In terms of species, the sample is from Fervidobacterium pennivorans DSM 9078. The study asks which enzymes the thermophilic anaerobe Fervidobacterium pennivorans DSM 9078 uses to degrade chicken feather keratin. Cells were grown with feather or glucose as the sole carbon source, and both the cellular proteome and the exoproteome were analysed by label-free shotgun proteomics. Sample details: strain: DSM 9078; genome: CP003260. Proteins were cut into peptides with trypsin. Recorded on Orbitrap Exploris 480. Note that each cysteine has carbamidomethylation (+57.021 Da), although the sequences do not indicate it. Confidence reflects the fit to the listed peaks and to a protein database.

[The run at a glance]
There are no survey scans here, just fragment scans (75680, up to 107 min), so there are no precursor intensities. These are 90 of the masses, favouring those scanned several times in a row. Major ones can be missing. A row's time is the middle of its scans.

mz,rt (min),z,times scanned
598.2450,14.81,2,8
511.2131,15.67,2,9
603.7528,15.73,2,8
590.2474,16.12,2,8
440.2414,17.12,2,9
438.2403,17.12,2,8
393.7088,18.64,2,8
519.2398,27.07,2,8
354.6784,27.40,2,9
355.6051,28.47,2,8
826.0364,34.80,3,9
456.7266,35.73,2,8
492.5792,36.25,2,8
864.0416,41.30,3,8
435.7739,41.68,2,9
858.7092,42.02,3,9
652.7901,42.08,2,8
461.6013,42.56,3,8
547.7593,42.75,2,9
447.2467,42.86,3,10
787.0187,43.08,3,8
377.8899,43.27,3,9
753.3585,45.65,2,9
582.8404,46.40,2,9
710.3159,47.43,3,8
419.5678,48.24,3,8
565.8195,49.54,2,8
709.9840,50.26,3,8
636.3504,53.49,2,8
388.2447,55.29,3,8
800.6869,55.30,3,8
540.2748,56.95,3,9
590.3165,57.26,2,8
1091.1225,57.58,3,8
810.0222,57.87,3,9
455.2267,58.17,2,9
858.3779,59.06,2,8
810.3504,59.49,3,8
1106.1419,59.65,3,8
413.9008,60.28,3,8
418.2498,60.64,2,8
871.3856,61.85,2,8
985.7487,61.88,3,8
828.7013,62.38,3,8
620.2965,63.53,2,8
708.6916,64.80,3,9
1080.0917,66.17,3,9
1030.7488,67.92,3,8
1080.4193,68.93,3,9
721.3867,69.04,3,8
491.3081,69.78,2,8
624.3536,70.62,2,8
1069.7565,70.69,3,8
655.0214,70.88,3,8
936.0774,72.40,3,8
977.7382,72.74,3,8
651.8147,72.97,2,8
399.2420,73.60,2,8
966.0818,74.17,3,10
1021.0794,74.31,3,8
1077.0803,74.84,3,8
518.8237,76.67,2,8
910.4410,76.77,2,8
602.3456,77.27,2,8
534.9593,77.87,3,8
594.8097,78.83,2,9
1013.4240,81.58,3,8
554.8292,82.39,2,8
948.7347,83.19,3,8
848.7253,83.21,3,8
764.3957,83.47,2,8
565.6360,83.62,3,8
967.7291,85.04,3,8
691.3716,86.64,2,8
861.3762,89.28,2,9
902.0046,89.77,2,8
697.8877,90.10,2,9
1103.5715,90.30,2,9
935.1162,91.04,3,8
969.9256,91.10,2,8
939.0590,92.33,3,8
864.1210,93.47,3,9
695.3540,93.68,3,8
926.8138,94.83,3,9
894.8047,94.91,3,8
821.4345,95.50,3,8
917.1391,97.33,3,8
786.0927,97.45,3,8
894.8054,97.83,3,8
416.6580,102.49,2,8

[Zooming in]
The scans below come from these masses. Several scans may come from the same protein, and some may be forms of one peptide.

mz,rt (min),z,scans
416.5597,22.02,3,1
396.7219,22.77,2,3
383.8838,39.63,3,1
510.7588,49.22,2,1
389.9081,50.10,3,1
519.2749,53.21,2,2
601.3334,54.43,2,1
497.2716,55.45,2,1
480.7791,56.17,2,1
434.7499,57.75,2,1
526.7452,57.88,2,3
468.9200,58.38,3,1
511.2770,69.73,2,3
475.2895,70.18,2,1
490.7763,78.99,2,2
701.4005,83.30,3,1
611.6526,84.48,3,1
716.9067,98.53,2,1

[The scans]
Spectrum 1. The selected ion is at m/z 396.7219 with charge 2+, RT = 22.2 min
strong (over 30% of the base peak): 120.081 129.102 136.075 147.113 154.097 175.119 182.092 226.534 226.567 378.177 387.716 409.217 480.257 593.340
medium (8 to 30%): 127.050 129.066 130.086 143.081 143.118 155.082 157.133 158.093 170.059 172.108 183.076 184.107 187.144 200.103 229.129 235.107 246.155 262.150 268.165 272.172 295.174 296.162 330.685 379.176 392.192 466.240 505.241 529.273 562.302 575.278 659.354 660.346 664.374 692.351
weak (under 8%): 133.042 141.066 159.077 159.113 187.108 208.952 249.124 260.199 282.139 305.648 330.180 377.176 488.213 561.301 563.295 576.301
Interpreted peaks: 175.12 -> y1; 246.16 -> y2; 409.22 -> y3; 480.26 -> y4; 593.34 -> y5; 664.37 -> y6; 200.10 -> b2; 158.09 -> y1-NH3; 229.13 -> y2-NH3; 392.19 -> y3-NH3; 182.09 -> b2-H2O; 183.08 -> b2-NH3; 295.17 -> b3-H2O; 296.16 -> b3-NH3; 529.27 -> b5-H2O; 172.11 -> a2; 387.72 -> p-H2O++; 235.11 -> int(AY); 136.08 -> imm Y
Candidate: QALAYAR (0.99)
Source protein: Cell envelope-related function transcriptional attenuator common domain protein (Ferpe_0736, H9UBG3)

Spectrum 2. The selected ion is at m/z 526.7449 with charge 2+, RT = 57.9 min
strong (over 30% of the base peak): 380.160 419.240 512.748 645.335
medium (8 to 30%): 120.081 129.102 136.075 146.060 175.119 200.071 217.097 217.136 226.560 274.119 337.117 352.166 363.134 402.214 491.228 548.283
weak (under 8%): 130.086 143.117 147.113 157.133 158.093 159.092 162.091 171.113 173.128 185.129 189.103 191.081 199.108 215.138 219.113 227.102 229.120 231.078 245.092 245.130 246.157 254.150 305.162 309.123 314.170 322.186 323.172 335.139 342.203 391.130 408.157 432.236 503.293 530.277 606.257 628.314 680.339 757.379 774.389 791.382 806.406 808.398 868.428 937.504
Interpreted peaks: none
Candidate: none found

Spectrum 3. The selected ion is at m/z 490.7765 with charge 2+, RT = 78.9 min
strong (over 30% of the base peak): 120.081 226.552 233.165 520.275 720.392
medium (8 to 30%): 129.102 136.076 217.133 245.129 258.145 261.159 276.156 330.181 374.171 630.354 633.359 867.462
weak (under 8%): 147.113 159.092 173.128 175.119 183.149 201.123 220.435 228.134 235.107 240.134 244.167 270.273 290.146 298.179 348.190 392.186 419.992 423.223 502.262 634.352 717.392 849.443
Interpreted peaks: 147.11 -> y1; 276.16 -> y2; 423.22 -> y3; 520.28 -> y4; 633.36 -> y5; 720.39 -> y6; 867.46 -> y7; 261.16 -> b2; 348.19 -> b3; 129.10 -> y1-H2O; 258.15 -> y2-H2O; 502.26 -> y4-H2O; 849.44 -> y7-H2O; 330.18 -> b3-H2O; 233.17 -> a2; 173.13 -> int(SL-CO); 201.12 -> int(SL); 217.13 -> int(PF-CO); 235.11 -> int(FS); 245.13 -> int(PF); 374.17 -> int(PFE); 120.08 -> imm F
Candidate: IFSLPFEK (0.99)
Source protein: ABC-type multidrug transport system, ATPase and permease component (Ferpe_1072, H9UCD5)

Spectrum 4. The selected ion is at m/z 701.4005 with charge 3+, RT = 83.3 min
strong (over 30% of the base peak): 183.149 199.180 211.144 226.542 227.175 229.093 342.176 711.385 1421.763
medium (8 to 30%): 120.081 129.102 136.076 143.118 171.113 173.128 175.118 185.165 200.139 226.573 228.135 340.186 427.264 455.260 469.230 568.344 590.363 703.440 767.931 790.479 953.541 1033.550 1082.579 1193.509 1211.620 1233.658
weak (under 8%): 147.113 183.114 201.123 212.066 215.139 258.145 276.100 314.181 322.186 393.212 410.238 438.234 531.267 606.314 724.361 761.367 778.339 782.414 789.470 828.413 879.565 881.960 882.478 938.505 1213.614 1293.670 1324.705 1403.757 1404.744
Interpreted peaks: 147.11 -> y1; 590.36 -> y5; 703.44 -> y6; 790.48 -> y7; 953.54 -> y8; 1082.58 -> y9; 1211.62 -> y10; 606.31 -> y10++; 1324.71 -> y11; 1421.76 -> y12; 711.39 -> y12++; 767.93 -> y13++; 881.96 -> y15++; 938.51 -> y16++; 227.18 -> b2; 568.34 -> b5; 129.10 -> y1-H2O; 200.14 -> y3-NH3++; 1403.76 -> y12-H2O; 1404.74 -> y12-NH3; 199.18 -> a2; 173.13 -> int(SL-CO); 183.11 -> int(SL-H2O); 183.15 -> int(IP-CO); 201.12 -> int(SL); 211.14 -> int(IP); 228.14 -> int(IN); 229.09 -> int(NN); 340.19 -> int(PIE); 342.18 -> int(INN); 455.26 -> int(LINN); 469.23 -> int(PIEE); 136.08 -> imm Y
Candidate: ILINNIPIEEYSLSSLRK (0.99)
Source protein: ABC-type multidrug transport system, ATPase and permease component (Ferpe_1072, H9UCD5)

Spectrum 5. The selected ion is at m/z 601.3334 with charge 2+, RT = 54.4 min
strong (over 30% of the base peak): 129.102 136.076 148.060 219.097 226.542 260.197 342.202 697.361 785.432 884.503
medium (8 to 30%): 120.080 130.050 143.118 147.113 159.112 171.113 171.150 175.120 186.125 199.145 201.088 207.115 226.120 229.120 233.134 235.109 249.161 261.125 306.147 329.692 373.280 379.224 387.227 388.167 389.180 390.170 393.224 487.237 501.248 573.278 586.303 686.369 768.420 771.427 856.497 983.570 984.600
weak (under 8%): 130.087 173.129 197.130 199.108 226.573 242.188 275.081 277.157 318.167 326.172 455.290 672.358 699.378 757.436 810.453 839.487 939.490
Interpreted peaks: 148.06 -> y1; 219.10 -> y2; 318.17 -> y3; 186.13 -> b2; 573.28 -> b5; 686.37 -> b6; 785.43 -> b7; 393.22 -> b7++; 884.50 -> b8; 983.57 -> b9; 130.05 -> y1-H2O; 201.09 -> y2-H2O; 768.42 -> b7-NH3; 757.44 -> a7; 388.17 -> int(INC); 487.24 -> int(NCIV); 501.25 -> int(INCI)
Candidate: GKINCIVVVAE (0.99)
Source protein: ATP-dependent 6-phosphofructokinase (pfkA, H9UET0)

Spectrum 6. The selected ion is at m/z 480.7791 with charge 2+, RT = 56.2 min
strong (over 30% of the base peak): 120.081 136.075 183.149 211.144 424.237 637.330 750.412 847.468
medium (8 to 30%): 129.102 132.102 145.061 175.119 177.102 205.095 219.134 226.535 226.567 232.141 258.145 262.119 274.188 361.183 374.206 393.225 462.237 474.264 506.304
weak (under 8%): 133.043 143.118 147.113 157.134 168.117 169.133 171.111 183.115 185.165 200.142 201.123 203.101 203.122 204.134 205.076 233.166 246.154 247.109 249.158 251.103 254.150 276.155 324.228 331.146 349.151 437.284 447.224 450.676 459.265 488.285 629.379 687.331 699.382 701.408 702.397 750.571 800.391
Interpreted peaks: 175.12 -> y1; 232.14 -> y2; 361.18 -> y3; 474.26 -> y4; 637.33 -> y5; 750.41 -> y6; 847.47 -> y7; 424.24 -> y7++; 211.14 -> b2; 324.23 -> b3; 183.15 -> a2; 374.21 -> int(PLY); 136.08 -> imm Y
Candidate: IPLYLEGR (0.99)
Source protein: Glycosyltransferase (Ferpe_0179, H9U9Y7)

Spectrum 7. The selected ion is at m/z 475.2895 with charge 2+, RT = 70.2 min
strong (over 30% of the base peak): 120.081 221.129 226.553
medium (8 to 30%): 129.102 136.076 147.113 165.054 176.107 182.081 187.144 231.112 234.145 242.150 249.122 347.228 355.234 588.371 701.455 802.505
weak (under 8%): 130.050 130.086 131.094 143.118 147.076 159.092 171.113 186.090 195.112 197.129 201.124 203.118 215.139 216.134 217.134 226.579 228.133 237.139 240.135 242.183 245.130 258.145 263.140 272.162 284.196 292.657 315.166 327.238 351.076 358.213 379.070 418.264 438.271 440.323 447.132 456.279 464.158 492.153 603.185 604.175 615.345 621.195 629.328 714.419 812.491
Interpreted peaks: 147.11 -> y1; 234.15 -> y2; 347.23 -> y3; 418.26 -> y4; 588.37 -> y6; 701.46 -> y7; 802.51 -> y8; 249.12 -> b2; 129.10 -> y1-H2O; 130.09 -> y1-NH3; 216.13 -> y2-H2O; 201.12 -> y4-NH3++; 231.11 -> b2-H2O; 221.13 -> a2; 143.12 -> int(LG-CO); 171.11 -> int(LG); 187.14 -> int(TL-CO); 197.13 -> int(TL-H2O); 215.14 -> int(TL); 242.15 -> int(GIA); 272.16 -> int(TLG); 284.20 -> int(LGI); 355.23 -> int(LGIA); 120.08 -> imm F
Candidate: FTLGIAISK (0.99)
Source protein: DUF3187 family protein (Ferpe_1441, H9UDB9)

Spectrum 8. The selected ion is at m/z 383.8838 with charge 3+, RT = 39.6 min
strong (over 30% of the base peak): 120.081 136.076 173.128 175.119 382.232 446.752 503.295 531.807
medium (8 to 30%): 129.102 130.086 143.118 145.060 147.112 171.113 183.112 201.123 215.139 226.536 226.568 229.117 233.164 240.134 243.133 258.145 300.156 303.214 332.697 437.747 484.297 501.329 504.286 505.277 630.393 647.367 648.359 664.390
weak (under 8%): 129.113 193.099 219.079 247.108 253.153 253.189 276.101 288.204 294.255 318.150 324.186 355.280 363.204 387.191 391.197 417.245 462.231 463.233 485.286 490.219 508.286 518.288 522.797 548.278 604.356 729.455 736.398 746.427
Interpreted peaks: 175.12 -> y1; 501.33 -> y4; 664.39 -> y5; 332.70 -> y5++; 382.23 -> y6++; 446.75 -> y7++; 503.30 -> y8++; 531.81 -> y9++; 145.06 -> b2; 258.15 -> b3; 387.19 -> b4; 484.30 -> y4-NH3; 647.37 -> y5-NH3; 324.19 -> y5-NH3++; 746.43 -> y6-NH3; 437.75 -> y7-H2O++; 522.80 -> y9-H2O++; 240.13 -> b3-H2O; 143.12 -> int(GL-CO); 171.11 -> int(GL); 201.12 -> int(EV-CO); 215.14 -> int(LE-CO); 229.12 -> int(EV); 243.13 -> int(LE); 300.16 -> int(GLE); 129.11 -> imm R; 136.08 -> imm Y
Candidate: SGLEVYGIRR (0.99)
Source protein: ATP-dependent 6-phosphofructokinase (pfkA, H9UET0)

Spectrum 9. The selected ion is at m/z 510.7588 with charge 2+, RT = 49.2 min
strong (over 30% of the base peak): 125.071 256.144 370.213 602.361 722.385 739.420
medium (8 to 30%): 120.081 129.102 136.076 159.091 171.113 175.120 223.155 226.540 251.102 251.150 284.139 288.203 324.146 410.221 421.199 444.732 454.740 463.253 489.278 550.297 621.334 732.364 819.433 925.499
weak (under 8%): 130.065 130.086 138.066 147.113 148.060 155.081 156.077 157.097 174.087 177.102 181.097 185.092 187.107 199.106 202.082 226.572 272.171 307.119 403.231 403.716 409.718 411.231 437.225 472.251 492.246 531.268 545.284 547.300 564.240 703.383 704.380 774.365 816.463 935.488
Interpreted peaks: 288.20 -> y2; 403.23 -> y3; 550.30 -> y4; 621.33 -> y5; 722.39 -> y6; 819.43 -> y7; 410.22 -> y7++; 202.08 -> b3; 444.73 -> y8-H2O++; 174.09 -> a3; 120.08 -> imm F
Candidate: GGSPTAFDRL (0.99)
Source protein: ATP-dependent 6-phosphofructokinase (pfkA, H9UET0)

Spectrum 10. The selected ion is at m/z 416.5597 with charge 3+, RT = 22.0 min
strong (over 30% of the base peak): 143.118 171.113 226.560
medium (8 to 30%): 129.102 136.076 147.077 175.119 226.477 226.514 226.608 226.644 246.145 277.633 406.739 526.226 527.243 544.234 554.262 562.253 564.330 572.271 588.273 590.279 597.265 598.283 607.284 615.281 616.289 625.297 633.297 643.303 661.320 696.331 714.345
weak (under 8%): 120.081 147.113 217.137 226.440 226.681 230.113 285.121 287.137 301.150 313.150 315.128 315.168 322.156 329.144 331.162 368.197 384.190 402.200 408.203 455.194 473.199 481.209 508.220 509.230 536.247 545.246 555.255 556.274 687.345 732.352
Interpreted peaks: none
Candidate: no reliable match

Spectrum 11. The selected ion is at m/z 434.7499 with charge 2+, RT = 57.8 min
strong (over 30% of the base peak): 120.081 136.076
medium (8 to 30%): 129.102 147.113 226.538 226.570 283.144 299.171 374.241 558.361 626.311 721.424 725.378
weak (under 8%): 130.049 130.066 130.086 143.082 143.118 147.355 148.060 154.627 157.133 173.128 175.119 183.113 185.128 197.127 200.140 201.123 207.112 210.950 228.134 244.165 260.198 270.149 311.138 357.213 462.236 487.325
Interpreted peaks: 147.11 -> y1; 260.20 -> y2; 374.24 -> y3; 487.33 -> y4; 244.17 -> y4++; 558.36 -> y5; 721.42 -> y6; 311.14 -> b2; 129.10 -> y1-H2O; 130.09 -> y1-NH3; 357.21 -> y3-NH3; 283.14 -> a2; 157.13 -> int(AL-CO); 185.13 -> int(AL); 200.14 -> int(LN-CO); 228.13 -> int(LN); 299.17 -> int(ALN); 462.24 -> int(YALN); 120.08 -> imm F; 136.08 -> imm Y
Candidate: FYALNIK (0.99)
Source protein: DUF3187 family protein (Ferpe_1441, H9UDB9)

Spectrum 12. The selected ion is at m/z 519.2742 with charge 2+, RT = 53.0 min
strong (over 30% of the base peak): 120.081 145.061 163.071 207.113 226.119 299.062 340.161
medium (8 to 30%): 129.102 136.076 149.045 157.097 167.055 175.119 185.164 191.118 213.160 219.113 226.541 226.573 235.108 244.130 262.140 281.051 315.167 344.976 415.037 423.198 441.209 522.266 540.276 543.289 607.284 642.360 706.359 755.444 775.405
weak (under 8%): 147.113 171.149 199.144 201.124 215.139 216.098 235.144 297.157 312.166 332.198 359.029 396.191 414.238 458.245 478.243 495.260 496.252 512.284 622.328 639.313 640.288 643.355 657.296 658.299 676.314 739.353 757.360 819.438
Interpreted peaks: 175.12 -> y1; 478.24 -> y4; 607.28 -> y5; 706.36 -> y6; 819.44 -> y7; 219.11 -> b2; 332.20 -> b3; 543.29 -> y5-CH4SO; 642.36 -> y6-CH4SO; 755.44 -> y7-CH4SO; 191.12 -> a2; 120.08 -> imm F
Candidate: AFIVEVM(ox)GR (0.90)
Source protein: ATP-dependent 6-phosphofructokinase (pfkA, H9UET0)

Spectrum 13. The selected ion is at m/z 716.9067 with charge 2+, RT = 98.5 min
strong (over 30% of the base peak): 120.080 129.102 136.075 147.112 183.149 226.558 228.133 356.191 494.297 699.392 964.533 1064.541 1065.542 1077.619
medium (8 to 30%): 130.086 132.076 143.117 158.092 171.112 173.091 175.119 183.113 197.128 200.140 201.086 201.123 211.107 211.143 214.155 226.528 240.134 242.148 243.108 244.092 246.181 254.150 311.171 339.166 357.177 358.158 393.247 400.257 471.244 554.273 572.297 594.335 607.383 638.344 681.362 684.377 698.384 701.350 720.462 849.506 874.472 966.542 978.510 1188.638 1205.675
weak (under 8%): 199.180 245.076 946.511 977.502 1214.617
Interpreted peaks: 147.11 -> y1; 246.18 -> y2; 393.25 -> y3; 494.30 -> y4; 607.38 -> y5; 720.46 -> y6; 849.51 -> y7; 964.53 -> y8; 1077.62 -> y9; 1205.68 -> y10; 228.13 -> b2; 356.19 -> b3; 129.10 -> y1-H2O; 130.09 -> y1-NH3; 946.51 -> y8-H2O; 1188.64 -> y10-NH3; 594.34 -> y10-H2O++; 211.11 -> b2-NH3; 339.17 -> b3-NH3; 200.14 -> a2; 357.18 -> int(QLD); 358.16 -> int(LDE); 471.24 -> int(LDEI); 120.08 -> imm F
Candidate: INQLDEILTFVK (0.99)
Source protein: Phosphomannose isomerase (Ferpe_1518, H9UDJ3)

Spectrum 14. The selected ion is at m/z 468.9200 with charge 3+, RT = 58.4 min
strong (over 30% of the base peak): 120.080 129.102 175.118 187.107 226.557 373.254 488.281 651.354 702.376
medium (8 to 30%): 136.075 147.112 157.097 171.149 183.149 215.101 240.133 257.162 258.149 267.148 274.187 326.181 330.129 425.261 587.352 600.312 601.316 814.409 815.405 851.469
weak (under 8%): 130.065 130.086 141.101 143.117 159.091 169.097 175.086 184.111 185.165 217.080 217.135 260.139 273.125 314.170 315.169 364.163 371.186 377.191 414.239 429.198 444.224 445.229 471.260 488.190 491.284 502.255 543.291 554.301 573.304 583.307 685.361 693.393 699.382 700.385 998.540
Interpreted peaks: 175.12 -> y1; 425.26 -> y3; 554.30 -> y4; 651.35 -> y5; 326.18 -> y5++; 851.47 -> y7; 998.54 -> y8; 573.30 -> y9++; 260.14 -> b2; 120.08 -> imm F
Candidate: MKFFSLPEHIR (0.99)
Source protein: ABC-type multidrug transport system, ATPase and permease component (Ferpe_1072, H9UCD5)
Further peaks fit a co-eluting peptide: KEWVGVDVDVVR (3+, m/z 467.59): 274.19 -> y2; 373.25 -> y3; 444.22 -> b3; 488.28 -> y4; 543.29 -> b4; 587.35 -> y5; 600.31 -> b5; 699.38 -> b6; 702.38 -> y6; 814.41 -> b7

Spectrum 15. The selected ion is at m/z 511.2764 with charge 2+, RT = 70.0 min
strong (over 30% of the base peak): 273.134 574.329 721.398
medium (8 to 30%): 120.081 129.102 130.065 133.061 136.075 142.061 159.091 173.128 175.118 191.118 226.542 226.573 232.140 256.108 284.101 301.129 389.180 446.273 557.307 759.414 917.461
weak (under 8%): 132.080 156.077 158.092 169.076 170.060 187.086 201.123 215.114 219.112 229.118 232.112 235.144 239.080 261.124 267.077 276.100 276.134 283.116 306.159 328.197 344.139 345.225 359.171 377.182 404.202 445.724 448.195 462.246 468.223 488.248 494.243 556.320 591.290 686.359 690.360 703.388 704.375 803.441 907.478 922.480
Compared with scan 12, this peptide measures about 16.00 Da lighter. Shared peaks include scan 12's b2 and y1. Moved by the same mass: scan 12's y4 to 462.25, y5 to 591.29, y6 to 690.36, y7 to 803.44.
Interpreted peaks: 175.12 -> y1; 232.14 -> y2; 462.25 -> y4; 591.29 -> y5; 690.36 -> y6; 803.44 -> y7; 219.11 -> b2; 158.09 -> y1-NH3; 215.11 -> y2-NH3; 191.12 -> a2; 120.08 -> imm F
Candidate: AFIVEVMGR (0.90)
Source protein: ATP-dependent 6-phosphofructokinase (pfkA, H9UET0)
Further peaks fit a co-eluting peptide: NWFQTLGR (2+, m/z 511.26): 301.13 -> b2; 345.23 -> y3; 446.27 -> y4; 448.20 -> b3; 574.33 -> y5; 721.40 -> y6; 907.48 -> y7

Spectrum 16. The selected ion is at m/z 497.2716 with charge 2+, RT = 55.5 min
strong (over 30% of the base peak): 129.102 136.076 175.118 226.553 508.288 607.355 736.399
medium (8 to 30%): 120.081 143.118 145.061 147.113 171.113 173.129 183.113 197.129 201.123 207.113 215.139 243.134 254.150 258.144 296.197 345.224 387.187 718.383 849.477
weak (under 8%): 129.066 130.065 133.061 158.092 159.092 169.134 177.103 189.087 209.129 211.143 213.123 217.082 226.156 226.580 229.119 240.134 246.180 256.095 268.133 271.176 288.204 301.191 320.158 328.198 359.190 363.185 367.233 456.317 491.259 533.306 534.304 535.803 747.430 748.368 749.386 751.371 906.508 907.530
Against scan 8, this peptide measures about 156.10 Da lighter. Shared peaks include that scan's b2, b3, b4 and y1. Shifted by that mass: that scan's y4 to 345.22 (y3 here), y5 to 508.29 (y4 here).
Interpreted peaks: 175.12 -> y1; 288.20 -> y2; 345.22 -> y3; 508.29 -> y4; 607.36 -> y5; 736.40 -> y6; 849.48 -> y7; 906.51 -> y8; 145.06 -> b2; 258.14 -> b3; 387.19 -> b4; 158.09 -> y1-NH3; 271.18 -> y2-NH3; 328.20 -> y3-NH3; 491.26 -> y4-NH3; 718.38 -> y6-H2O; 240.13 -> b3-H2O; 359.19 -> a4; 143.12 -> int(GL-CO); 171.11 -> int(GL); 201.12 -> int(EV-CO); 215.14 -> int(LE-CO); 229.12 -> int(EV); 243.13 -> int(LE); 320.16 -> int(VYG); 136.08 -> imm Y
Candidate: SGLEVYGIR (0.99)
Source protein: ATP-dependent 6-phosphofructokinase (pfkA, H9UET0)

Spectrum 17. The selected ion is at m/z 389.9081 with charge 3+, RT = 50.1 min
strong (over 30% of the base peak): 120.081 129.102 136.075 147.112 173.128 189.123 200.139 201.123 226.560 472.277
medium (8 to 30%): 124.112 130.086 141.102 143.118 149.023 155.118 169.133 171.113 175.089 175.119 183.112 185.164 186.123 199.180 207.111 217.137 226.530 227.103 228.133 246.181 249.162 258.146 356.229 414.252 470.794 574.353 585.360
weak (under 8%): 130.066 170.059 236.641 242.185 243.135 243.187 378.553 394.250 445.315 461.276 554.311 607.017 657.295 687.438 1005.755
Interpreted peaks: 147.11 -> y1; 246.18 -> y2; 472.28 -> y4; 236.64 -> y4++; 585.36 -> y5; 414.25 -> y8++; 470.79 -> y9++; 228.13 -> b2; 129.10 -> y1-H2O; 130.09 -> y1-NH3; 200.14 -> a2; 356.23 -> int(LGGK)
Candidate: NLLGGKLPEVK (0.99)
Source protein: Cell envelope-related function transcriptional attenuator common domain protein (Ferpe_0736, H9UBG3)

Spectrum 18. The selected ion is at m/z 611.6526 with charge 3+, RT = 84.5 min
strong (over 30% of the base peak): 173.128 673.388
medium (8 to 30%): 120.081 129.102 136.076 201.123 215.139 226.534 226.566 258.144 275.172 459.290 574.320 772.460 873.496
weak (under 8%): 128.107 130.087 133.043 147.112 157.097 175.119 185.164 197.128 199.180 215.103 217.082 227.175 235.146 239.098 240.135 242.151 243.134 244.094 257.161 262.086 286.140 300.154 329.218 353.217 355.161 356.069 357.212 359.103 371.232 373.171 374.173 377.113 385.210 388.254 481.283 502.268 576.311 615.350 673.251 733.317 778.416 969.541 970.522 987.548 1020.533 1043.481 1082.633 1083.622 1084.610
Interpreted peaks: 147.11 -> y1; 275.17 -> y2; 388.25 -> y3; 459.29 -> y4; 574.32 -> y5; 673.39 -> y6; 772.46 -> y7; 873.50 -> y8; 987.55 -> y9; 201.12 -> b2; 258.14 -> b3; 357.21 -> b4; 733.32 -> b7; 129.10 -> y1-H2O; 130.09 -> y1-NH3; 257.16 -> y2-H2O; 371.23 -> y3-NH3; 969.54 -> y9-H2O; 970.52 -> y9-NH3; 1082.63 -> y10-H2O; 240.14 -> b3-H2O; 1043.48 -> b10-H2O; 173.13 -> a2; 329.22 -> a4; 157.10 -> int(GV); 215.10 -> int(VD); 217.08 -> int(DT); 242.15 -> int(IQ); 262.09 -> int(TC); 286.14 -> int(VDA); 300.15 -> int(DAI); 359.10 -> int(DTC-H2O); 373.17 -> int(GVDT); 377.11 -> int(DTC); 385.21 -> int(IGVD); 133.04 -> imm C(cam)
Candidate: SIGVDTCLNTVVDAIQK (0.99)
Source protein: ATP-dependent 6-phosphofructokinase (pfkA, H9UET0)

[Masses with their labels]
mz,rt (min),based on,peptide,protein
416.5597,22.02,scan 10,unassigned,-
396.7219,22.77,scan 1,QALAYAR,Cell envelope-related function transcriptional attenuator common domain protein (H9UBG3)
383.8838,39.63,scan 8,SGLEVYGIRR,pfkA
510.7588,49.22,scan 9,GGSPTAFDRL,pfkA
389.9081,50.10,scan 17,NLLGGKLPEVK,Cell envelope-related function transcriptional attenuator common domain protein (H9UBG3)
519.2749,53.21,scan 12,AFIVEVM(ox)GR,pfkA
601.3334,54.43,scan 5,GKINCIVVVAE,pfkA
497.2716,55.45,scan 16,SGLEVYGIR,pfkA
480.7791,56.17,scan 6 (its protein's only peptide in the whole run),IPLYLEGR,Glycosyltransferase (H9U9Y7) (rests on one peptide)
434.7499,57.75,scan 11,FYALNIK,DUF3187 family protein (H9UDB9)
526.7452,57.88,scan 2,unassigned,-
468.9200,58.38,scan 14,MKFFSLPEHIR,"ABC-type multidrug transport system, ATPase and permease component (H9UCD5)"
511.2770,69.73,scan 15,AFIVEVMGR,pfkA
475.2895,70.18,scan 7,FTLGIAISK,DUF3187 family protein (H9UDB9)
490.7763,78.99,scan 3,IFSLPFEK,"ABC-type multidrug transport system, ATPase and permease component (H9UCD5)"
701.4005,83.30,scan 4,ILINNIPIEEYSLSSLRK,"ABC-type multidrug transport system, ATPase and permease component (H9UCD5)"
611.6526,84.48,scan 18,SIGVDTCLNTVVDAIQK,pfkA
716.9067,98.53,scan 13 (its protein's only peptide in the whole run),INQLDEILTFVK,Phosphomannose isomerase (H9UDJ3) (rests on one peptide)

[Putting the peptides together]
- Scans 1 and 17: 2 peptides of Cell envelope-related function transcriptional attenuator common domain protein (Ferpe_0736, H9UBG3). These scans cover residues 181-191 and 202-208 of its 318 residues.
- Scans 3, 4 and 14: 3 peptides of ABC-type multidrug transport system, ATPase and permease component (Ferpe_1072, H9UCD5). These scans cover residues 1-11, 320-327 and 395-412 of its 573 residues.
- Scans 5, 8, 9, 12, 15, 16 and 18: 6 peptides of ATP-dependent 6-phosphofructokinase (pfkA, H9UET0). These scans cover residues 30-39, 137-153, 164-172, 213-223 and 254-263 of its 319 residues.
- Scans 7 and 11: 2 peptides of DUF3187 family protein (Ferpe_1441, H9UDB9). These scans cover residues 96-102 and 178-186 of its 257 residues.